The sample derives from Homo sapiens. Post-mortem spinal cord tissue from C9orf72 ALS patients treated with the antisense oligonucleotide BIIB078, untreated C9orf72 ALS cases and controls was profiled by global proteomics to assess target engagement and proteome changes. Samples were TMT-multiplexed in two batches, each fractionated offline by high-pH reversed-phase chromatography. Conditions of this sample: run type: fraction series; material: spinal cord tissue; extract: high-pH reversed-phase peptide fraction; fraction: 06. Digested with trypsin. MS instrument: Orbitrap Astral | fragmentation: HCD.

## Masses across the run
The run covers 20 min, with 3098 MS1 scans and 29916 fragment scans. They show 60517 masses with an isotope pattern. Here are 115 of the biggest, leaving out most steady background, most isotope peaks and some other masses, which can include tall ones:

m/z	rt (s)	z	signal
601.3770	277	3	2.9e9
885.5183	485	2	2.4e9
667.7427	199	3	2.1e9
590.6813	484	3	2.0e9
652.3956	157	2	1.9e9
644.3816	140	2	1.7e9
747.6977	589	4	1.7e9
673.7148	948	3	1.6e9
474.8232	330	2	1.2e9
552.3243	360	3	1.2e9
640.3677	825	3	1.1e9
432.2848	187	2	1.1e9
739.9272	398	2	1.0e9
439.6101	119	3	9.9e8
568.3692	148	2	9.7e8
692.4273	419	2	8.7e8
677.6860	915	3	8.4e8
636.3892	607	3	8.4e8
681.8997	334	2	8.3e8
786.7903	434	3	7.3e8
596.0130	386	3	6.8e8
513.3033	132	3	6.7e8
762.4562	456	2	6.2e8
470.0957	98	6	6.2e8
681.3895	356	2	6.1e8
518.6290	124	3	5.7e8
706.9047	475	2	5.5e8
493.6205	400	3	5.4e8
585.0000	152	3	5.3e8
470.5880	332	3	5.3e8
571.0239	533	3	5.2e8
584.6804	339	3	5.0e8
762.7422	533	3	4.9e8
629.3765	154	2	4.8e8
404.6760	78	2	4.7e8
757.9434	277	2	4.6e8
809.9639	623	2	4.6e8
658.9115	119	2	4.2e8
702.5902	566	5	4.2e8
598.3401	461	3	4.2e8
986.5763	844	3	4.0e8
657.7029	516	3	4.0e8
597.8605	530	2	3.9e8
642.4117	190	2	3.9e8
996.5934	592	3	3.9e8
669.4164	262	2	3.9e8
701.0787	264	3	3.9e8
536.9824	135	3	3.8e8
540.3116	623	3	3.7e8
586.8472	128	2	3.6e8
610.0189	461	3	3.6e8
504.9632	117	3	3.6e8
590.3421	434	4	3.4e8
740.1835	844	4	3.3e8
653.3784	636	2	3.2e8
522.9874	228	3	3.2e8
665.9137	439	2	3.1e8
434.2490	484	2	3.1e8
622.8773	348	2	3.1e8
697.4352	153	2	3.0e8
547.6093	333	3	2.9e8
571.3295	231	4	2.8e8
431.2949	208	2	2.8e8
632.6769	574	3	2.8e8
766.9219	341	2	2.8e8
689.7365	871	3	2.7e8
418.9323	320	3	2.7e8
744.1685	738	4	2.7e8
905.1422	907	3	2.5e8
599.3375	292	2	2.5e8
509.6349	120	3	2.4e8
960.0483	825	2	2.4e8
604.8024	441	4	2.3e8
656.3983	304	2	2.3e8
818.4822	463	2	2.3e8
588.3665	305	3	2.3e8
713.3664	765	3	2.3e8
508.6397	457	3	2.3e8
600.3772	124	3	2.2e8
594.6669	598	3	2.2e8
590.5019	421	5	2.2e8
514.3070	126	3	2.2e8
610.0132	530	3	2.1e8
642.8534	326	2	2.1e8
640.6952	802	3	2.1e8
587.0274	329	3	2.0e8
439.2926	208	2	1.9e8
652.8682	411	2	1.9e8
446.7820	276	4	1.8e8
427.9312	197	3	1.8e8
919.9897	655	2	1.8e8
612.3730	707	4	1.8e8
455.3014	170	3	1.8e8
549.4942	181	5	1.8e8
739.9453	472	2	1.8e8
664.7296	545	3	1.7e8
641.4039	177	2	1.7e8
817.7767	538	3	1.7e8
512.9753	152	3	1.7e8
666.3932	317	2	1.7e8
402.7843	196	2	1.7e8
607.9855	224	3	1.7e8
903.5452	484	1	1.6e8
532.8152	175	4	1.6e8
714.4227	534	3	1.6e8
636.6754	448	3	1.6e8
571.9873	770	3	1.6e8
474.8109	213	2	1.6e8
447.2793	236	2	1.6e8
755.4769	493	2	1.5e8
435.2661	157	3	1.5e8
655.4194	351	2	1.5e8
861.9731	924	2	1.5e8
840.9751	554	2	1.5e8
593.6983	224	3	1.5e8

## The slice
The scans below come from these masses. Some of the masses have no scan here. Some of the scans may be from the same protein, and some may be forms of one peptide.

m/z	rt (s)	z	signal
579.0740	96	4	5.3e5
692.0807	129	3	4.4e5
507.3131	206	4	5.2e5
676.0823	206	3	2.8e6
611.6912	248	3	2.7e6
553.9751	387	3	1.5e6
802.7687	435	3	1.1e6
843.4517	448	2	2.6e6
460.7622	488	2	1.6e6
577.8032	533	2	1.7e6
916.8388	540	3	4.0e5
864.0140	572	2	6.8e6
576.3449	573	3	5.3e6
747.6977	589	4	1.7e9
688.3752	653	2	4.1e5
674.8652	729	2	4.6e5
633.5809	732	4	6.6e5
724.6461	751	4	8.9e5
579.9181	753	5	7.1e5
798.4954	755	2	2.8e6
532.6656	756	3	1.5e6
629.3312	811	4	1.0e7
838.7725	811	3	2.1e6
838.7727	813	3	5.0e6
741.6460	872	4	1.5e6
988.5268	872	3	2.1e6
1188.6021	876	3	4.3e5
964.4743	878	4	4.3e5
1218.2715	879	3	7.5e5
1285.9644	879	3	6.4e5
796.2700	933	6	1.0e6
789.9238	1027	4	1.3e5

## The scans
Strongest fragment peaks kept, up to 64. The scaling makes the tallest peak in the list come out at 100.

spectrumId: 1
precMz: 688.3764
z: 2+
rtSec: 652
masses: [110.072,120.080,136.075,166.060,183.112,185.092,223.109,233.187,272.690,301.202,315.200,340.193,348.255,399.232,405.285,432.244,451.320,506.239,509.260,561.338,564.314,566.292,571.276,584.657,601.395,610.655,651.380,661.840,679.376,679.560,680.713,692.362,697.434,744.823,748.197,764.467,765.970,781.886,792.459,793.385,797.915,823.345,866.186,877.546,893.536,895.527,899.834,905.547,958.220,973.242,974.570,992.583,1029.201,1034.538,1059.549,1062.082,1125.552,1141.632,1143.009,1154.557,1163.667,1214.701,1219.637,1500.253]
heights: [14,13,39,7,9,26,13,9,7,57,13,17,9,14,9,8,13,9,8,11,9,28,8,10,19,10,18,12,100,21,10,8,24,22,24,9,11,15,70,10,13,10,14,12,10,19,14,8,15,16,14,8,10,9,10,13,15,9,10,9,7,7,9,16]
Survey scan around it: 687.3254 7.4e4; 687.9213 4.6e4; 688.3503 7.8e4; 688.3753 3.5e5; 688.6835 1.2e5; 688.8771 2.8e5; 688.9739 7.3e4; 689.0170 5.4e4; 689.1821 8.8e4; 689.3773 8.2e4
Peptide call: (+304.21)-TC(+57.02)LLISYTT (good)
From: Cell division control protein 42 homolog (CDC42, P60953) (or a close relative)
Fragment assignments: b(3) 679.376, b(4) 792.459, imm Y 136.075, b(2) 566.292, a(3) 651.380, b(6)-18 974.570, a(5) 877.546, a(4) 764.467, b(6) 992.583, b(5) 905.547

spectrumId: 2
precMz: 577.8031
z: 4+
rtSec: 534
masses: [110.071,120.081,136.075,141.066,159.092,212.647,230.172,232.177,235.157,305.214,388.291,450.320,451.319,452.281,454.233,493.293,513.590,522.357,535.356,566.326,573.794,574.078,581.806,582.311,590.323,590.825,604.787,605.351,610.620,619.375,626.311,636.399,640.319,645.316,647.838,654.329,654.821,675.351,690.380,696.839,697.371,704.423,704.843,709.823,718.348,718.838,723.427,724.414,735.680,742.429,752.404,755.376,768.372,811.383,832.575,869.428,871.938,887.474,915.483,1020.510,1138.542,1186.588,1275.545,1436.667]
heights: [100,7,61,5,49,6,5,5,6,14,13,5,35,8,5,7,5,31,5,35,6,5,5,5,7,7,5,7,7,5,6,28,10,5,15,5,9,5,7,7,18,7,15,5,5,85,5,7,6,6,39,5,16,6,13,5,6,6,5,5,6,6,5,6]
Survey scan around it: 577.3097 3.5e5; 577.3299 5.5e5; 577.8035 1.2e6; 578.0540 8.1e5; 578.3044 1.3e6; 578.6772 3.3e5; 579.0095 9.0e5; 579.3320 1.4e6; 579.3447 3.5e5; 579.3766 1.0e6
Peptide call: (+304.21)-FNWYVDGVEVHNAK(+304.21) + a sodium ion in place of a proton (+21.982 Da) (site open) (good)
From: Immunoglobulin heavy constant gamma 2 (IGHG2, P01859) (or a close relative)
Fragment assignments: imm H 110.071, imm Y 136.075, imm W 159.092, b(3) 752.404, y(1) 451.319, b(2) 566.326, y(2) 522.357, y(3) 636.399, y(10)(2+) 697.371, y(9)(2+) 647.838, intact tag 305.214, b(1) 452.281, imm F 120.081, a(3) 724.414, y(8)(2+) iso1 590.825, y(8)(2+) 590.323, y(12)(2+) 871.938, b(9) 1436.667, b(7) 1186.588, y(3)-17 619.375, y(8)-17(2+) iso1 582.311, y(8)-17(2+) 581.806

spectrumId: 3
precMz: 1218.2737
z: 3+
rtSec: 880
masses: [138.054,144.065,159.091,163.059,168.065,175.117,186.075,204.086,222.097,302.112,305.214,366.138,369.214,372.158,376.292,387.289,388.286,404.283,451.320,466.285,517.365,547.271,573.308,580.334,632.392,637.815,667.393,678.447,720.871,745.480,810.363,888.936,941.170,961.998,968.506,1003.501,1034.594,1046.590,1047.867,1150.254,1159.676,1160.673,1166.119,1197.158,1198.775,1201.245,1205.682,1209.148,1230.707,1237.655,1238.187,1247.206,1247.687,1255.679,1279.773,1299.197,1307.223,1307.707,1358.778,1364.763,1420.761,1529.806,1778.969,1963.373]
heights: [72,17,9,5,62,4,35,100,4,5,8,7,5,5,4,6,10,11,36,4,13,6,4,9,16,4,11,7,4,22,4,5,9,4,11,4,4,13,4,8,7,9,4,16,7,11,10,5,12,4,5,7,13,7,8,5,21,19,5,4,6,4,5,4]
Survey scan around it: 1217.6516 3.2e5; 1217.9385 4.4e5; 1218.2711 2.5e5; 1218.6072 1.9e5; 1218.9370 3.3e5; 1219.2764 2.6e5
Peptide call: (+304.21)-VIDLWDLAQSANLTDK(+304.21) with an N-glycan of about 1241 Da, composition not settled, taking the precursor as the M+1 isotope peak (good)
From: Alpha-2-macroglobulin receptor-associated protein (LRPAP1, P30533)
Fragment assignments: HexNAc 204.086, HexNAc fragment 138.054, HexNAc-2H2O 168.065, y(1) 451.320, HexNAc-H2O 186.075, b(4) 745.480, Y1(2+) 1307.223, HexNAc fragment 144.065, b(3) 632.392, b(6) 1046.590, b(2) 517.365, b(8) 1230.707, y(3) 667.393, b(1) 404.283, Y0(2+) 1205.682, b(7) iso1 1160.673, imm W 159.091, intact tag 305.214, b(7) 1159.676, HexHexNAc 366.138, internal WD 302.112, y(13) 1778.969, b(9) 1358.778, a(1) 376.292, y(10) 1364.763, y(7)-18 1034.594

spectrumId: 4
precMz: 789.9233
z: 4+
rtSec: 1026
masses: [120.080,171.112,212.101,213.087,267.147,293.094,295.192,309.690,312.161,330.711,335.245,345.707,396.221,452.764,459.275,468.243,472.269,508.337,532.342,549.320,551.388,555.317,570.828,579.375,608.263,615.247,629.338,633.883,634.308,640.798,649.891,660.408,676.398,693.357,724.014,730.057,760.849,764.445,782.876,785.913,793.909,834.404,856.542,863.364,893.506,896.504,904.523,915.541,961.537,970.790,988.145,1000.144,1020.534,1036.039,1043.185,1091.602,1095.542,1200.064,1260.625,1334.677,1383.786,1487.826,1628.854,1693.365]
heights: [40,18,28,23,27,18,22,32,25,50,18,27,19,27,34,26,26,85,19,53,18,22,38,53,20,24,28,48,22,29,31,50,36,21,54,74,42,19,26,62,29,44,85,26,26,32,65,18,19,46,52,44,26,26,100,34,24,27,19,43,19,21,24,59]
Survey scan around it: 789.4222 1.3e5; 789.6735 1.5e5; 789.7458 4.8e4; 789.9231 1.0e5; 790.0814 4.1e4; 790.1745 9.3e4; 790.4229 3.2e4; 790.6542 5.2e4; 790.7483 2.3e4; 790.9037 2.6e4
Peptide call: (+304.21)-VQQMIGQIDGLISQLEM(+15.99)DQQAGK(+304.21) as its M+2 isotope (good)
From: Mitochondrial proton/calcium exchanger protein (LETM1, O95202)
Fragment assignments: y(2) 508.337, b(5) 904.523, y(3) 579.375, b(3) 660.408, y(4)-17(2+) 345.707, b(11) 1487.826, b(2) 532.342, b(6) 961.537

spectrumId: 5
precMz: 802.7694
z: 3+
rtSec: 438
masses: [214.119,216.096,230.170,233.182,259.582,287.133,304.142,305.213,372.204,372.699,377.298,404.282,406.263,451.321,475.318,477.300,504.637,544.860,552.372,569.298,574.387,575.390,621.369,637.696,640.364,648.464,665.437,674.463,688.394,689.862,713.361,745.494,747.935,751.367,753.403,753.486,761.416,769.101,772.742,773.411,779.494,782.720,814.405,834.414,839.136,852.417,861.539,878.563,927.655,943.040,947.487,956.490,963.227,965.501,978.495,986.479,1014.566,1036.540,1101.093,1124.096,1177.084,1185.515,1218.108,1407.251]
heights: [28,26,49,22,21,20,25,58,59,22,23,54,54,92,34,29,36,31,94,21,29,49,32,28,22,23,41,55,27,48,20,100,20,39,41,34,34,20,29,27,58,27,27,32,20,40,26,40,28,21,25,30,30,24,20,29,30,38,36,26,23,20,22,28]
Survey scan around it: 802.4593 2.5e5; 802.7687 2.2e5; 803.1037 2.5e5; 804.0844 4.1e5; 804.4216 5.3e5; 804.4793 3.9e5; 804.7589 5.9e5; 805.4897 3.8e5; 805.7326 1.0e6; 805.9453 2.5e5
Peptide call: (+304.21)-TANC(+57.02)TLANTNYVNITK(+304.21) (firm)
From: Potassium voltage-gated channel subfamily A member 2 (KCNA2, P16389)
Fragment assignments: y(2) 552.372, y(1) 451.321, y(4) 779.494, intact tag 305.213, b(1) 406.263, y(5) 878.563, b(5) 852.417, b(4) 751.367, b(7) 1036.540, b(5)-18 834.414, y(14)-18(2+) 956.490, b(2) 477.300, y(5)-17 861.539, b(6)-18 947.487, b(6) 965.501, internal ANT 287.133

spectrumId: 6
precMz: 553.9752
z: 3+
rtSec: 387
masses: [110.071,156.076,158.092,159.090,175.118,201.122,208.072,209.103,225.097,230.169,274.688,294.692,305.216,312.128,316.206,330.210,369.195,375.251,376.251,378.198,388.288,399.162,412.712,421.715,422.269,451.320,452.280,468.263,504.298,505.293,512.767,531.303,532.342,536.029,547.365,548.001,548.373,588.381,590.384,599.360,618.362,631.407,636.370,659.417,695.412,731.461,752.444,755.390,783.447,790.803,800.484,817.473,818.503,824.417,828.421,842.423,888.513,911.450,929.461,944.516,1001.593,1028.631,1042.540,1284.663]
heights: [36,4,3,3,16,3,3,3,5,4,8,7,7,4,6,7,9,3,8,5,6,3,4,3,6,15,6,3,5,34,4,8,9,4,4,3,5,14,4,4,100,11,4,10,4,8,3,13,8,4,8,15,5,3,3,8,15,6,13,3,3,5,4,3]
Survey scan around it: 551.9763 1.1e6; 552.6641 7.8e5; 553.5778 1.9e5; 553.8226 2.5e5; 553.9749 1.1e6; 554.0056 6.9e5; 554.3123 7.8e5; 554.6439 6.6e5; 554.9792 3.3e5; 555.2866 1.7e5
Peptide call: (+304.21)-AELLSSHSGLWR (firm)
From: Transmembrane protein 235 (TMEM235, A6NFC5)
Fragment assignments: imm H 110.071, b(2) 505.293, y(1) 175.118, y(8) 929.461, y(6) 755.390, y(6)-18(2+) 369.195, y(7) 842.423, b(5)-18 800.484, y(4) 531.303, b(1) 376.251, b(4) 731.461, intact tag 305.216, y(8)-18 911.450, y(6)(2+) 378.198, a(3) 590.384, y(9) 1042.540, y(7)-18(2+) 412.712, internal SSH 312.128, y(9)-18(2+) 512.767, y(7)-18 824.417, y(1)-17 158.092, y(7)(2+) 421.715, y(11) 1284.663, imm W 159.090, internal SSHS 399.162

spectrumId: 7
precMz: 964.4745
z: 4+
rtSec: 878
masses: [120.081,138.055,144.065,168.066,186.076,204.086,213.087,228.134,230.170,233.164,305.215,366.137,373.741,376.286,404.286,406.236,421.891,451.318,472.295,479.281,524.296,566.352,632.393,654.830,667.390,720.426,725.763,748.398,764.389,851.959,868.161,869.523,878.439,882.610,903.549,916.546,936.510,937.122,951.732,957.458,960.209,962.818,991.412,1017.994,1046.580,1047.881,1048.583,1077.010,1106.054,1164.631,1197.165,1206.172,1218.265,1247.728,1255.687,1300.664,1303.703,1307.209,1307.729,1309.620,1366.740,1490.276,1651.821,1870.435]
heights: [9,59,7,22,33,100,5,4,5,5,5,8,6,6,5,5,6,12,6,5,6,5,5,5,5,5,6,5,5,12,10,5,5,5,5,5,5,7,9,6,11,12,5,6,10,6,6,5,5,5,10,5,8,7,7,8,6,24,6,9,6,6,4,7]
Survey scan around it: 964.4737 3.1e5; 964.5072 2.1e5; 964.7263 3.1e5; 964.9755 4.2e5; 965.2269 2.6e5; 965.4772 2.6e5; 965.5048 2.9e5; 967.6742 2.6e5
Peptide call: (+304.21)-VIDLWDLAQSANLTDK(+304.21), glycosylated (about 1445 Da of glycan, composition uncertain) (good)
From: Alpha-2-macroglobulin receptor-associated protein (LRPAP1, P30533)
Fragment assignments: HexNAc 204.086, HexNAc fragment 138.055, HexNAc-H2O 186.076, Y1(2+) 1307.209, HexNAc-2H2O 168.066, y(1) 451.318, b(6) 1046.580, HexHexNAc 366.137, HexNAc fragment 144.065, a(1) 376.286, b(3) 632.393, b(1) 404.286, y(2) 566.352, y(3) 667.390, intact tag 305.215, internal NL 228.134, Y5(2+) 1651.821

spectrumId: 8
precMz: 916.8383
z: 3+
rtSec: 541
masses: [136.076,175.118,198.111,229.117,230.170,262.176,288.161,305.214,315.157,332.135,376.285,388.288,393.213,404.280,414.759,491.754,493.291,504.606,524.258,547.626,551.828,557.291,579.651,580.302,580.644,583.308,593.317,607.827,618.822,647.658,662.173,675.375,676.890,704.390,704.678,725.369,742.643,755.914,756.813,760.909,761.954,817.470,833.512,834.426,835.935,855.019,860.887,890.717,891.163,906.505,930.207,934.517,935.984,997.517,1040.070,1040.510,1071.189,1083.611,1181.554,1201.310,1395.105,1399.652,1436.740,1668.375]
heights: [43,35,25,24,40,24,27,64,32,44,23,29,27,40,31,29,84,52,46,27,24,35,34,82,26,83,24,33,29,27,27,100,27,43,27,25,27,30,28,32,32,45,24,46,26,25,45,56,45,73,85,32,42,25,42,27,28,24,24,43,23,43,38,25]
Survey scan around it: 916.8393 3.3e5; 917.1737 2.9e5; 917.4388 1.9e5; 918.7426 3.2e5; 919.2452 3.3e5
Peptide call: (+304.21)-YDPSLK(+304.21)PLSVSYDQATSLR (good)
From: Carbonic anhydrase 2 (CA2, P00918)
Fragment assignments: y(6) 675.375, b(2) 583.308, intact tag 305.214, imm Y 136.076, y(13) 1436.740, y(1) 175.118, b(8)(2+) 761.954, y(9) 1040.510, b(10)(2+) 855.019, y(17)(2+) 1083.611

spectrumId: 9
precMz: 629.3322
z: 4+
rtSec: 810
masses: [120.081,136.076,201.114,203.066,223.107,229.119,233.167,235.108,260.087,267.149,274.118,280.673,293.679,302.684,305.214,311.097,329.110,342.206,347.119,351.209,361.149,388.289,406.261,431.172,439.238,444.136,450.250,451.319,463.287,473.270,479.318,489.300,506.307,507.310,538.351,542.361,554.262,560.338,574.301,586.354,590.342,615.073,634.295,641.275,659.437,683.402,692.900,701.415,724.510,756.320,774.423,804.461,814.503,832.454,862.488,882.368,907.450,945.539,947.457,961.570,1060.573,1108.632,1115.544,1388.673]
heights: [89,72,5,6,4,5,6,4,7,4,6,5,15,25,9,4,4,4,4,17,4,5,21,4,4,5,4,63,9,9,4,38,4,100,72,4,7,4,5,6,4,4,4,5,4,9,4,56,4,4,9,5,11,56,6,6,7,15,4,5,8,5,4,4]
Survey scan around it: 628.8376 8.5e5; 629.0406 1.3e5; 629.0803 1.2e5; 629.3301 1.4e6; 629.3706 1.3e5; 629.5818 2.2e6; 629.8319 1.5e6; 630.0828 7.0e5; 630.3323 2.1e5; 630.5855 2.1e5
Peptide call: (+304.21)-TTPPMLDSDGSFFLYSK(+304.21) (firm)
From: Immunoglobulin heavy constant gamma 2 (IGHG2, P01859) (or a close relative)
Fragment assignments: b(2) 507.310, imm F 120.081, y(2) 538.351, imm Y 136.076, y(1) 451.319, b(4) 701.415, b(5) 832.454, b(2)-18 489.300, b(1) 406.261, y(3)(2+) 351.209, b(6) 945.539, y(4) 814.503, b(4)-18 683.402, intact tag 305.214, b(7) 1060.573, internal SDG 260.087, y(13)(2+) 907.450, internal PPMLD 554.262, internal DS 203.066, b(3)-18 586.354, a(5) 804.461, internal LD 229.119, y(5) 961.570, y(6) 1108.632, internal SF 235.108, internal SDGS 347.119, y(14)-17(2+) 947.457, b(11)-18 1388.673, a(2) 479.318, internal PPML 439.238, y(3)-18(2+) 342.206

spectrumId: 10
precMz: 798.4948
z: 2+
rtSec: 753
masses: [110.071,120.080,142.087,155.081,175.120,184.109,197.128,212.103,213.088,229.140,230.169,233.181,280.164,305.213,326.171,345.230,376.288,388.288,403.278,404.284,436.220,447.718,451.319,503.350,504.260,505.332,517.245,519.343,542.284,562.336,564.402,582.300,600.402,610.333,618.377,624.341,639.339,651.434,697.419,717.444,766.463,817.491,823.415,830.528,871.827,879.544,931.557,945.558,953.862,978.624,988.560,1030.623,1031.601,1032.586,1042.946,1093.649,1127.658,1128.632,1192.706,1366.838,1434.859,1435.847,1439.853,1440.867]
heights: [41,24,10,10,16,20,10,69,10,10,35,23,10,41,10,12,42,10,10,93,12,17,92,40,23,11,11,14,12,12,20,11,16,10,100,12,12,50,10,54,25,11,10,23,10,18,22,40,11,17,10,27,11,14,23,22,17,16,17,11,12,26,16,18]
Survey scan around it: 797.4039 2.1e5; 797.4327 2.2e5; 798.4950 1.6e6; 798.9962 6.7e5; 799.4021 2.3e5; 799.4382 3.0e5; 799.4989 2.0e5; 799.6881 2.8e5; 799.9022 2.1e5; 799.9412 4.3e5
Peptide call: (+304.21)-VVDVLDSIK(+304.21) (firm)
From: Carbonic anhydrase 2 (CA2, P00918)
Fragment assignments: b(3) 618.377, b(1) 404.284, y(1) 451.319, b(4) 717.444, y(3) 651.434, a(1) 376.288, intact tag 305.213, b(2) 503.350, b(6) 945.558, y(4) 766.463, b(5) 830.528, y(7) 1093.649, y(2) 564.402, y(5) 879.544, y(8) 1192.706, b(8)-18 1127.658, b(7) 1032.586

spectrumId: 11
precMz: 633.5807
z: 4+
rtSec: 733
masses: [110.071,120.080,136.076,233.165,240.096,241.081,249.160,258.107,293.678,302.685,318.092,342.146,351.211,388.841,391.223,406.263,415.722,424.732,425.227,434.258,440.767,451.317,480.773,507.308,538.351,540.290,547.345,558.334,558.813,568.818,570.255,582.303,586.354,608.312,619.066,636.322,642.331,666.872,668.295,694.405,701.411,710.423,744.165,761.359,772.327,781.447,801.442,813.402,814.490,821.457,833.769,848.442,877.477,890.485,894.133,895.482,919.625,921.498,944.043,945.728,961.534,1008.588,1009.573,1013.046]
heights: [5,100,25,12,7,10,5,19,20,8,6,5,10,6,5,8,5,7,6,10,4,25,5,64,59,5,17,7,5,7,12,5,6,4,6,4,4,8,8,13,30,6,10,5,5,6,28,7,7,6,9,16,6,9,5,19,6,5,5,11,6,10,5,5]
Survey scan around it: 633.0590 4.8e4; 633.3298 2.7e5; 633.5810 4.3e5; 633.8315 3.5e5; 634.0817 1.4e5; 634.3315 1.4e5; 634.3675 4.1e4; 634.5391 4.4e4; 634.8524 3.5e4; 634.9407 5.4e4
Peptide call: (+304.21)-TTPPM(+15.99)LDSDGSFFLYSK(+304.21) as its M+1 isotope (fair) or (+304.21)-TTPP(+15.99)MLDSDGSFFLYSK(+304.21) as its M+1 isotope (speculative)
Positional isomers that this scan does not fully resolve.
From: Immunoglobulin heavy constant gamma 2 (IGHG2, P01859) (or a close relative)
Fragment assignments (top candidate): imm F 120.080, b(2) 507.308, y(2) 538.351, b(4) 701.411, imm Y 136.076, y(1) 451.317, b(5) 848.442, internal PPM(+15.99)LD 570.255, y(3)(2+) 351.211, b(1) 406.263, y(4) 814.490, b(6) 961.534, internal DSD 318.092, b(3)-18 586.354, internal PPM(+15.99) 342.146

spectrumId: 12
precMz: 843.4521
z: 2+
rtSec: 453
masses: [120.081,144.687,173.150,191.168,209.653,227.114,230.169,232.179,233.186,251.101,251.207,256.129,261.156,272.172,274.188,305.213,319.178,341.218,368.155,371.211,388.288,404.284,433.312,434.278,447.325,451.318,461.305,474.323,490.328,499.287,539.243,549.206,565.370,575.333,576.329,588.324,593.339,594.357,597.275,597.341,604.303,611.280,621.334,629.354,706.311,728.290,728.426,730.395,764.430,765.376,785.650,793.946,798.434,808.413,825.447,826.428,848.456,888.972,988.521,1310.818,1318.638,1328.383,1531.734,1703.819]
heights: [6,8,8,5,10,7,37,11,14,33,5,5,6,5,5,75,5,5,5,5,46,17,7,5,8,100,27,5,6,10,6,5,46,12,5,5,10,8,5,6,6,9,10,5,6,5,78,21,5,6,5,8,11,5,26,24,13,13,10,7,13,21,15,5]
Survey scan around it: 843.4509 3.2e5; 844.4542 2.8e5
Peptide call: no confident match

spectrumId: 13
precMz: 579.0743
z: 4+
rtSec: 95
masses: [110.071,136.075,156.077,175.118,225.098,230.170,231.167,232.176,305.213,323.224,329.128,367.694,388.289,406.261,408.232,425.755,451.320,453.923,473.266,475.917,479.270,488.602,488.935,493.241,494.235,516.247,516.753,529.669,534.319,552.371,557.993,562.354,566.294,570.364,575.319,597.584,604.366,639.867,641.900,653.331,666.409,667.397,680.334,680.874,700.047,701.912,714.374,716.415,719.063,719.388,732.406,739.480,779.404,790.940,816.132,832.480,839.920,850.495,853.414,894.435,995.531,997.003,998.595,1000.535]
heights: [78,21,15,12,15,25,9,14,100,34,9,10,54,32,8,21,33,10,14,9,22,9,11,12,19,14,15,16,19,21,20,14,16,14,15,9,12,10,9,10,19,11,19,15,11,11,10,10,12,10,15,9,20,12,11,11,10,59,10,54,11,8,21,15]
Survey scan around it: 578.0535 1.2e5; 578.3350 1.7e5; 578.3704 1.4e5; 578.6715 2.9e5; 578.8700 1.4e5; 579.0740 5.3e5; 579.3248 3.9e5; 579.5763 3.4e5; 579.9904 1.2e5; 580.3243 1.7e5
Peptide call: (+304.21)-TC(+57.02)NVDHK(+304.21)PSNTK(+304.21) (firm)
From: Immunoglobulin heavy constant gamma 2 (IGHG2, P01859) (or a close relative)
Fragment assignments: intact tag 305.213, imm H 110.071, y(5) 850.495, b(5) 894.435, y(1) 451.320, b(1) 406.261, y(2) 552.371, y(5)(2+) 425.755, b(4) 779.404, b(3) 680.334, y(3) 666.409, b(2) 566.294, b(6)(2+) iso1 516.753, b(7)(2+) 732.406, b(6)(2+) 516.247, y(7)-17(2+) 701.912, y(5)-18 832.480, b(7)(3+) iso1 488.935, b(7)(3+) 488.602, y(6)(2+) 641.900

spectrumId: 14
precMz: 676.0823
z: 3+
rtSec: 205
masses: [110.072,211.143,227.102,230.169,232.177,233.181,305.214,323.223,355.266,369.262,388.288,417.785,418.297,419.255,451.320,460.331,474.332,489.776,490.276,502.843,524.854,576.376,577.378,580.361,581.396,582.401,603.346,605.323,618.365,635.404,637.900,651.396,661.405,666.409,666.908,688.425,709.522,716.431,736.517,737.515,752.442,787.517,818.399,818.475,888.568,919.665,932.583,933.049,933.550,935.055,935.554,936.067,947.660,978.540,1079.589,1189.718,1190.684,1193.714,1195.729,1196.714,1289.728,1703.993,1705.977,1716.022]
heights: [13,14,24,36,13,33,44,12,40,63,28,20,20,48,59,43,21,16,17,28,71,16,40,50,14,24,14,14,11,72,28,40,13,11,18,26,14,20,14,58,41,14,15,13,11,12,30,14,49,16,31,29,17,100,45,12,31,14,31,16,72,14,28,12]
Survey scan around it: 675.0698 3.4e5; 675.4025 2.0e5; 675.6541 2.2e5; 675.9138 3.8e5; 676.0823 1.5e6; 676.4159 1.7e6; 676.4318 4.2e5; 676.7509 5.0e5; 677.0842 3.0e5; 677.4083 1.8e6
Peptide call: (+304.21)-K(+304.21)PITPETAEK(+304.21) (firm)
From: Cell division control protein 42 homolog (CDC42, P60953)
Fragment assignments: y(6) 978.540, y(9) 1289.728, b(4)(2+) 524.854, b(1)(2+) 369.262, y(1) 451.320, b(1) 737.515, y(2) 580.361, y(7) 1079.589, intact tag 305.214, y(4) 752.442, y(3) 651.396, b(6)(2+) 637.900, b(7)(2+) 688.425, internal PE 227.102, b(3)(2+) 474.332, b(2)(2+) 417.785, y(6)(2+) iso1 490.276, b(3) 947.660, y(6)(2+) 489.776, a(1) 709.522, internal PI 211.143, a(3) 919.665

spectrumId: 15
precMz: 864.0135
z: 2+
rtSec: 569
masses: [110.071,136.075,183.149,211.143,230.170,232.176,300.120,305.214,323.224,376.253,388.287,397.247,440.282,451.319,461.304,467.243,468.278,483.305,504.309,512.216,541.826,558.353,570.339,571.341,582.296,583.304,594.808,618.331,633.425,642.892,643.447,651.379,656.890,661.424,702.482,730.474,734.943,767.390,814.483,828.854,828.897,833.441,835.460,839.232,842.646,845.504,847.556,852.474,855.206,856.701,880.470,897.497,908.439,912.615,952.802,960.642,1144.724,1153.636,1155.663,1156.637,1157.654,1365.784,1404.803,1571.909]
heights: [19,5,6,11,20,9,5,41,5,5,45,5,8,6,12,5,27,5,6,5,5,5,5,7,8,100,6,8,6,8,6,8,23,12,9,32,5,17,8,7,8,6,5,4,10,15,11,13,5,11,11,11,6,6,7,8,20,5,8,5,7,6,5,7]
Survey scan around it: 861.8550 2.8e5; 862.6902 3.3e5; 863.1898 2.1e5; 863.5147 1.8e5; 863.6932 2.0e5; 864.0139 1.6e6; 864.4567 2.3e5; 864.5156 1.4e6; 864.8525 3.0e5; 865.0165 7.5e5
Peptide call: (+304.21)-YDPSLK(+304.21)PLSV (firm)
From: Carbonic anhydrase 2 (CA2, P00918)
Fragment assignments: b(2) 583.304, intact tag 305.214, internal PSLK(+304.21) 730.474, b(1) 468.278, b(6)(2+) 656.890, y(8) 1144.724, b(4) 767.390, a(5) 852.474, y(5) 847.556, b(5) 880.470, a(1) 440.282, y(6) 960.642, internal LK(+304.21)P 643.447, internal SLK(+304.21) 633.425, internal DPS 300.120, y(4)-18 397.247, imm Y 136.075

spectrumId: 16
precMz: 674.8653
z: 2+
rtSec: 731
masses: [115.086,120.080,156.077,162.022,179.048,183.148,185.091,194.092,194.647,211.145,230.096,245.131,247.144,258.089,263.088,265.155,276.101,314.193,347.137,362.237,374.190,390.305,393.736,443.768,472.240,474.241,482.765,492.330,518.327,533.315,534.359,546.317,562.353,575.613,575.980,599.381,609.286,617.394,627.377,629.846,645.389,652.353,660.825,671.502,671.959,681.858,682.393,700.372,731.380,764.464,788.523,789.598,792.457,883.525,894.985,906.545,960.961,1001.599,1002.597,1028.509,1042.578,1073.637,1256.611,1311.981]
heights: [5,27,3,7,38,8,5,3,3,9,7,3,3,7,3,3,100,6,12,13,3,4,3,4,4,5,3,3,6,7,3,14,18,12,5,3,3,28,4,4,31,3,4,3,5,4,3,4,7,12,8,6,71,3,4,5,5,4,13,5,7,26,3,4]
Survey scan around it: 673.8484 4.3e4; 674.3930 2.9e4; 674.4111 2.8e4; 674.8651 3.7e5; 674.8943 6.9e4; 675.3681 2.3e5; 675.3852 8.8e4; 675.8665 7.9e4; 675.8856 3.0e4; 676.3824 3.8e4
Peptide call: (+304.21)-GPSVFPLAPC(+57.02) (firm)
From: Immunoglobulin heavy constant gamma 2 (IGHG2, P01859) (or a close relative)
Fragment assignments: y(2) 276.101, b(5) 792.457, y(1) 179.048, b(4) 645.389, a(4) 617.394, imm F 120.080, b(8) 1073.637, b(3) 546.317, b(7) 1002.597, b(1) 362.237, y(3) 347.137, a(5) 764.464, internal PL 211.145, internal PL-28 183.148, y(2)-18 258.089, a(3) 518.327, internal PS 185.091, b(4)-18 627.377, internal FP 245.131, internal VF 247.144

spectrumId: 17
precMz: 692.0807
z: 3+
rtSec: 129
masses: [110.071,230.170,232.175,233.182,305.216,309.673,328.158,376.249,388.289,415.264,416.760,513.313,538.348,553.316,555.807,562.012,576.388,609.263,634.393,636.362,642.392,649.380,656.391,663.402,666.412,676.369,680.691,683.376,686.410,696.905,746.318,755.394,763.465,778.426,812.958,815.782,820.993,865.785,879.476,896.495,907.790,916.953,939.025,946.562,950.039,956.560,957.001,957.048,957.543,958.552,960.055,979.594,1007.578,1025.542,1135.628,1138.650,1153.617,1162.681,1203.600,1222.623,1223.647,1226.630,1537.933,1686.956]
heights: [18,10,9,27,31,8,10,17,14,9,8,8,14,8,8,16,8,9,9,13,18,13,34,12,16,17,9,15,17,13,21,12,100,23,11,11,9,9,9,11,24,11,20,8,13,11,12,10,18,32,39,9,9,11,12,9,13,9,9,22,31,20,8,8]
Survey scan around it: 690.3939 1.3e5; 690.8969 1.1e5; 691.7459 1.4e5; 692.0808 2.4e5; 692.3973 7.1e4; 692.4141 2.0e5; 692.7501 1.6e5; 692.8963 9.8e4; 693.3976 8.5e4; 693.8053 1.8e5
Peptide call: (+304.21)-ASSVETK(+304.21)PGASK(+304.21) (firm)
From: Histone H1.1 (H1-1, Q02539)
Fragment assignments: y(5) 763.465, b(7)(2+) 656.391, intact tag 305.216, b(5) 778.426, b(1) 376.249, precursor-17(3+) 686.410, y(4) 666.412, y(2) 538.348, b(4) 649.380, internal ETK(+304.21) 663.402, b(6) 879.476

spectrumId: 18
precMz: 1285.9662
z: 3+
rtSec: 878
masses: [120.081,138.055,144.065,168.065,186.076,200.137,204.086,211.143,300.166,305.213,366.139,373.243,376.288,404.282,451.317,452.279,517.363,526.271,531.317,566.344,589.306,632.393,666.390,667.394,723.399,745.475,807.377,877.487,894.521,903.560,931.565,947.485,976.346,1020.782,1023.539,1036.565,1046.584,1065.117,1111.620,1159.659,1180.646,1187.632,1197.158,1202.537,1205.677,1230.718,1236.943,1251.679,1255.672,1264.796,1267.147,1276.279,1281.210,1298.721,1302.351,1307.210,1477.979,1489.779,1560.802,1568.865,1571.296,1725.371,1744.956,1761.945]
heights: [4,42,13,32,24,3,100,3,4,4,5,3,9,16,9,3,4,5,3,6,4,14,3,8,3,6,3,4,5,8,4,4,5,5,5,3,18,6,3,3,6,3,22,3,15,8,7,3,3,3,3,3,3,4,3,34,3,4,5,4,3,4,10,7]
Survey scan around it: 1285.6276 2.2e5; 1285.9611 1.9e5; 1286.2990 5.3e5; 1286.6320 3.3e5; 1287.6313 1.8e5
Peptide call: (+304.21)-VIDLWDLAQSANLTDK(+304.21) with an N-glycan of about 1445 Da, composition not settled, taking the precursor as the M+1 isotope peak (good)
From: Alpha-2-macroglobulin receptor-associated protein (LRPAP1, P30533)
Fragment assignments: HexNAc 204.086, HexNAc fragment 138.055, Y1(2+) 1307.210, HexNAc-2H2O 168.065, HexNAc-H2O 186.076, b(6) 1046.584, b(1) 404.282, Y0(2+) 1205.677, b(3) 632.393, HexNAc fragment 144.065, a(1) 376.288, y(1) 451.317, y(3) 667.394, b(8) 1230.718, a(5) 903.560, y(13)-17 1761.945, b(4) 745.475, y(8) 1180.646, y(2) 566.344, y(5) 894.521, HexHexNAc 366.139, b(5) 931.565, y(14)(2+) 947.485, Y3(2+) 1489.779, b(2) 517.363, intact tag 305.213, y(5)-17 877.487, b(7) 1159.659, y(9) 1251.679

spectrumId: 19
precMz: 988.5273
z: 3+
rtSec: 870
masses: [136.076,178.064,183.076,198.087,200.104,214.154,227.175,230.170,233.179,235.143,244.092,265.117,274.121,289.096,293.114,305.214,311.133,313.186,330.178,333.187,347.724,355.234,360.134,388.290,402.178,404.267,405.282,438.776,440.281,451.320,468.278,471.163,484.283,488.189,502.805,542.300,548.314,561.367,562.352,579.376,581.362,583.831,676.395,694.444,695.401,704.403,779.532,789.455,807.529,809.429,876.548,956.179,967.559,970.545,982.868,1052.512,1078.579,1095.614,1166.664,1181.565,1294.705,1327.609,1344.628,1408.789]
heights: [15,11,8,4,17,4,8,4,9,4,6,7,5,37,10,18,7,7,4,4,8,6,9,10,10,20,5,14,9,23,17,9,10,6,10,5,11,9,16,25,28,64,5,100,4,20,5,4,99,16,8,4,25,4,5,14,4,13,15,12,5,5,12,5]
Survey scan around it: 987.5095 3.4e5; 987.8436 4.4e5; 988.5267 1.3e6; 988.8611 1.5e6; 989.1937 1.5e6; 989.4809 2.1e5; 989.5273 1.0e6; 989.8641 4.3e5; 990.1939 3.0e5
Peptide call: (+304.21)-YLLLC(+57.02)QAQLLVYENEDDQK(+304.21) (firm)
From: Pleckstrin homology domain-containing family O member 2 (PLEKHO2, Q8TD55)
Fragment assignments: b(3) 694.444, b(4) 807.529, internal C(+57.02)Q 289.096, b(2) 581.362, b(5) 967.559, y(2) 579.376, y(1) 451.320, intact tag 305.214, internal QA 200.104, b(1) 468.278, y(4) 809.429, y(2)-17 562.352, b(7) 1166.664, imm Y 136.076, y(6) 1052.512, b(6) 1095.614, y(8) 1344.628, y(7) 1181.565, internal YE 293.114, internal LC(+57.02)Q 402.178, internal C(+57.02)QA 360.134, a(1) 440.281, y(2)-18 561.367, internal LL 227.175, internal AQL 313.186, internal YE-28 265.117, internal EN 244.092, internal C(+57.02)QAQ 488.189, internal QLL 355.234, b(8) 1294.705, y(8)-17 1327.609, a(4) 779.532, y(3)-18 676.395, internal LC(+57.02) 274.121, b(6)-17 1078.579

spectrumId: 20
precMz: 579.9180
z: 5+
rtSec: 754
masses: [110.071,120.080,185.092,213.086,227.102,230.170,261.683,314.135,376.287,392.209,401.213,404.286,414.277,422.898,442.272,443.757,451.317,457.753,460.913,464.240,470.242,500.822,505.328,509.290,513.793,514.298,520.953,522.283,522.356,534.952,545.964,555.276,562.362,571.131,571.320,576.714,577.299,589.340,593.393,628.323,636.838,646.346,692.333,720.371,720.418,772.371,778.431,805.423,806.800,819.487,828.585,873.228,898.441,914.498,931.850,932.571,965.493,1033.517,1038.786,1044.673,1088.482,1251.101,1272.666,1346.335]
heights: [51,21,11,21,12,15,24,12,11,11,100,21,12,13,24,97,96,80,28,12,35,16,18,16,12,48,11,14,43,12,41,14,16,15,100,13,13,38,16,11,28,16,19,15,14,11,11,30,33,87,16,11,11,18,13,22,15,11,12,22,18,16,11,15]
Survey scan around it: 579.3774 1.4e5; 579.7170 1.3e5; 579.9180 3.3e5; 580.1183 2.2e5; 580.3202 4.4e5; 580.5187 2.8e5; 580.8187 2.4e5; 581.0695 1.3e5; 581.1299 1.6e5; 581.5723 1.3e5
Peptide call: (+304.21)-HFPDILNMPSELQHLPEAAK(+304.21) (firm)
From: Disheveled-associated activator of morphogenesis 2 (DAAM2, Q86T65)
Fragment assignments: b(4)(2+) 401.213, b(7)(2+) 571.320, y(1) 451.317, y(5) 819.487, b(5)(2+) 457.753, imm H 110.071, b(6)(2+) 514.298, y(2) 522.356, b(2) 589.340, b(8)(2+) 636.838, y(2)(2+) 261.683, b(1) 442.272, y(6) 932.571, internal PD 213.086, imm F 120.080, internal PSELQH 692.333, y(2)-17 505.328, b(5) 914.498, y(3) 593.393, b(10)-17(2+) 720.371, internal PSELQ 555.276, y(10)(2+) 720.418, a(1) 414.277, internal PE 227.102, internal PSE 314.135, b(8)-17(2+) 628.323, b(4)-18(2+) 392.209, b(8) 1272.666, internal PS 185.092

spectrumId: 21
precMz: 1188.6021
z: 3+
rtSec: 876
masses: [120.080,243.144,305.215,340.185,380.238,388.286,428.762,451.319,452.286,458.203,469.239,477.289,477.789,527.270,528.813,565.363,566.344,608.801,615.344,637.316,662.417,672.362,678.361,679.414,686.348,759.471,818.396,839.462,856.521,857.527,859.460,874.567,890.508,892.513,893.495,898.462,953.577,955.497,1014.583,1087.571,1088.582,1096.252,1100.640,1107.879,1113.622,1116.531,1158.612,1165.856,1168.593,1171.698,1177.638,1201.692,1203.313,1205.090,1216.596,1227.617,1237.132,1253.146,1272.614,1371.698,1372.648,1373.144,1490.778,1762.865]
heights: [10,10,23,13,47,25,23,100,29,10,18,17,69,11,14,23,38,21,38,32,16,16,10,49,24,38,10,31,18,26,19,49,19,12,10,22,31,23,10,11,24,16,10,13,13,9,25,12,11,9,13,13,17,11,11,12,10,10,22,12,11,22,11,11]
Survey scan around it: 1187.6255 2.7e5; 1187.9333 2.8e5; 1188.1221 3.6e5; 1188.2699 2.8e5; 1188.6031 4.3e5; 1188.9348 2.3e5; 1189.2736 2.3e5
Peptide call: not identified

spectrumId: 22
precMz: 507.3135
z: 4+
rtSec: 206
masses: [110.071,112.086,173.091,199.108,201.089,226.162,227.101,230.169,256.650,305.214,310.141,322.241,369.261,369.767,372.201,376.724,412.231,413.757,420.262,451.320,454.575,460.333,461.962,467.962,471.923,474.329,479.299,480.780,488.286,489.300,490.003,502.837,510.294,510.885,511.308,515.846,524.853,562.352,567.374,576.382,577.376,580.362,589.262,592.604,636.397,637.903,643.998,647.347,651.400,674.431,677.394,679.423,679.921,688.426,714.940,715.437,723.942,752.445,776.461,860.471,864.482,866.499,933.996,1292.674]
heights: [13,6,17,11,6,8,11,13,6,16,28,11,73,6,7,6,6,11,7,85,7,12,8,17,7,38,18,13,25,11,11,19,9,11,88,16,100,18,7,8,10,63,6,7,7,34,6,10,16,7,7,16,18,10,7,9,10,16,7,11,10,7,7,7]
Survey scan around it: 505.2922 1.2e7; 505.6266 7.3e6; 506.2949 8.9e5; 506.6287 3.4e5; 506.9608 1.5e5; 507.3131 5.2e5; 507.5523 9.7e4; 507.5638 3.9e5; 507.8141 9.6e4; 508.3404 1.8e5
Same neutral mass as scan 14, in a different charge state and at about the same time. Shared peaks include that scan's b(3)(2+), b(4)(2+), b(6)(2+), b(7)(2+), y(1), y(2), y(3) and y(4).
Peptide call: (+304.21)-K(+304.21)PITPETAEK(+304.21) (firm)
From: Cell division control protein 42 homolog (CDC42, P60953)
Fragment assignments: b(4)(2+) 524.853, y(1) 451.320, b(1)(2+) 369.261, y(2) 580.362, b(3)(2+) 474.329, b(6)(2+) 637.903, y(2)-18 562.352, b(7)-17(2+) 679.921, internal TA 173.091, y(4) 752.445, y(3) 651.400, b(7)-18(2+) 679.423, intact tag 305.214, b(4)-18(2+) 515.846, internal TP 199.108, internal PE 227.101, b(8)(2+) 723.942, b(7)(2+) 688.426, b(8)-17(2+) 715.437, y(1)(2+) 226.162, b(8)-18(2+) 714.940, internal AE 201.089, y(4)(2+) 376.724

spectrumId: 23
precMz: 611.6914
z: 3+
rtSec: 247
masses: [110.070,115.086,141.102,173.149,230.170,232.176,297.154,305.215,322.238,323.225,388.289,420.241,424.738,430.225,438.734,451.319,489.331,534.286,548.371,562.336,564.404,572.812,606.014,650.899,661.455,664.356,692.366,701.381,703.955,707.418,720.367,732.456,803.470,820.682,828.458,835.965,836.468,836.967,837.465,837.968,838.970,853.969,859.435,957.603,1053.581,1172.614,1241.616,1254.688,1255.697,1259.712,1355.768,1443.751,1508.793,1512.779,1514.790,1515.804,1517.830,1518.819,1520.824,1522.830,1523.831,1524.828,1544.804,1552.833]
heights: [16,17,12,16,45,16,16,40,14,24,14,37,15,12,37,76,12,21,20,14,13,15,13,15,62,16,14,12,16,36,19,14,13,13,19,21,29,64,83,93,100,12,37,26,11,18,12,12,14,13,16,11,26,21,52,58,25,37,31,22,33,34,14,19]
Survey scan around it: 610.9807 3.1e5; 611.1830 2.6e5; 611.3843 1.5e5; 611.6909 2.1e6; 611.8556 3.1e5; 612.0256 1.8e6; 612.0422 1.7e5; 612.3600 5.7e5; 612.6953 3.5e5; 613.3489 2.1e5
Peptide call: (+304.21)-DNWRPAQPLK(+304.21) (firm)
From: Carbonic anhydrase 2 (CA2, P00918)
Fragment assignments: y(1) 451.319, y(3) 661.455, intact tag 305.215, b(4)(2+) 438.734, b(1) 420.241, b(4)-17 859.435, y(9)(2+) 707.418, y(6) 957.603, b(2) 534.286, b(3) 720.367, b(7) 1172.614, internal PAQ 297.154, a(3) 692.366, precursor-17(3+) 606.014, y(2) 564.404, b(4)-17(2+) 430.225

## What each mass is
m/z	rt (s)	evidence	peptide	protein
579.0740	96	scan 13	(+304.21)-TC(+57.02)NVDHK(+304.21)PSNTK(+304.21)	IGHG2 (or a close relative)
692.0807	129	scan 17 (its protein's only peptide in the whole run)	(+304.21)-ASSVETK(+304.21)PGASK(+304.21)	H1-1 (rests on one peptide)
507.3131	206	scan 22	(+304.21)-K(+304.21)PITPETAEK(+304.21)	CDC42
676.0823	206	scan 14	(+304.21)-K(+304.21)PITPETAEK(+304.21)	CDC42
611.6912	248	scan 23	(+304.21)-DNWRPAQPLK(+304.21)	CA2
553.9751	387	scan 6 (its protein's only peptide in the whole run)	(+304.21)-AELLSSHSGLWR	TMEM235 (rests on one peptide)
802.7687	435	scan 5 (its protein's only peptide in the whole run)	(+304.21)-TANC(+57.02)TLANTNYVNITK(+304.21)	KCNA2 (rests on one peptide)
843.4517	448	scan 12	unknown	-
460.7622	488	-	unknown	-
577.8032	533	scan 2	(+304.21)-FNWYVDGVEVHNAK(+304.21) with a sodium ion in place of a proton (+21.982 Da) (unlocalised)	IGHG2 (or a close relative)
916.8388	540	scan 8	(+304.21)-YDPSLK(+304.21)PLSVSYDQATSLR	CA2
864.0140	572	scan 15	(+304.21)-YDPSLK(+304.21)PLSV	CA2
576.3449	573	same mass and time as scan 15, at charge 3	(+304.21)-YDPSLK(+304.21)PLSV	CA2
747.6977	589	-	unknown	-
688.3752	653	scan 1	(+304.21)-TC(+57.02)LLISYTT	CDC42 (or a close relative)
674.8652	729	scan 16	(+304.21)-GPSVFPLAPC(+57.02)	IGHG2 (or a close relative)
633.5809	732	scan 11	(+304.21)-TTPPM(+15.99)LDSDGSFFLYSK(+304.21) as its M+1 isotope (site uncertain)	IGHG2 (or a close relative)
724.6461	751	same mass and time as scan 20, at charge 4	(+304.21)-HFPDILNMPSELQHLPEAAK(+304.21)	DAAM2
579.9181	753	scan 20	(+304.21)-HFPDILNMPSELQHLPEAAK(+304.21)	DAAM2
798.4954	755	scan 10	(+304.21)-VVDVLDSIK(+304.21)	CA2
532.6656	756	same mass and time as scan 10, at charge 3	(+304.21)-VVDVLDSIK(+304.21)	CA2
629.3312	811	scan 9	(+304.21)-TTPPMLDSDGSFFLYSK(+304.21)	IGHG2 (or a close relative)
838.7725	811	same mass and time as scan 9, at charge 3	(+304.21)-TTPPMLDSDGSFFLYSK(+304.21)	IGHG2 (or a close relative)
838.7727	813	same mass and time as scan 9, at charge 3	(+304.21)-TTPPMLDSDGSFFLYSK(+304.21)	IGHG2 (or a close relative)
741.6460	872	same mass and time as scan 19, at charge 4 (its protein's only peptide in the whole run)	(+304.21)-YLLLC(+57.02)QAQLLVYENEDDQK(+304.21)	PLEKHO2 (rests on one peptide)
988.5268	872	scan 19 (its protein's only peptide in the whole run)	(+304.21)-YLLLC(+57.02)QAQLLVYENEDDQK(+304.21)	PLEKHO2 (rests on one peptide)
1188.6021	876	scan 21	unknown	-
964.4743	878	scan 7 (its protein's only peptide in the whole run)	(+304.21)-VIDLWDLAQSANLTDK(+304.21) carrying about 1445 Da of N-glycan of unsettled composition	LRPAP1 (rests on one peptide)
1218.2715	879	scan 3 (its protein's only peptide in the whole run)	(+304.21)-VIDLWDLAQSANLTDK(+304.21) plus an N-glycan near 1241 Da; its composition is open, taking the precursor as the M+1 isotope peak	LRPAP1 (rests on one peptide)
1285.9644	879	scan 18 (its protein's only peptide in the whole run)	(+304.21)-VIDLWDLAQSANLTDK(+304.21), glycosylated (about 1445 Da of glycan, composition uncertain), taking the precursor as the M+1 isotope peak	LRPAP1 (rests on one peptide)
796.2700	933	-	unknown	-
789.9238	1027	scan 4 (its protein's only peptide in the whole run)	(+304.21)-VQQMIGQIDGLISQLEM(+15.99)DQQAGK(+304.21) as its M+2 isotope	LETM1 (rests on one peptide)

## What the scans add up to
- Scans 1, 14 and 22: 2 peptides of Cell division control protein 42 homolog (CDC42, P60953). These scans cover residues 17-25 and 135-144 of its 191 residues. 1 of the peptides could also come from a close relative.
- Scans 2, 9, 11, 13 and 16: 4 peptides of Immunoglobulin heavy constant gamma 2 (IGHG2, P01859). These scans cover residues 5-14, 82-93, 154-167 and 272-288 of its 395 residues. Each could also come from a close relative.
- Scans 8, 10, 15 and 23: 4 peptides of Carbonic anhydrase 2 (CA2, P00918). These scans cover residues 40-58, 159-167 and 242-251 of its 260 residues.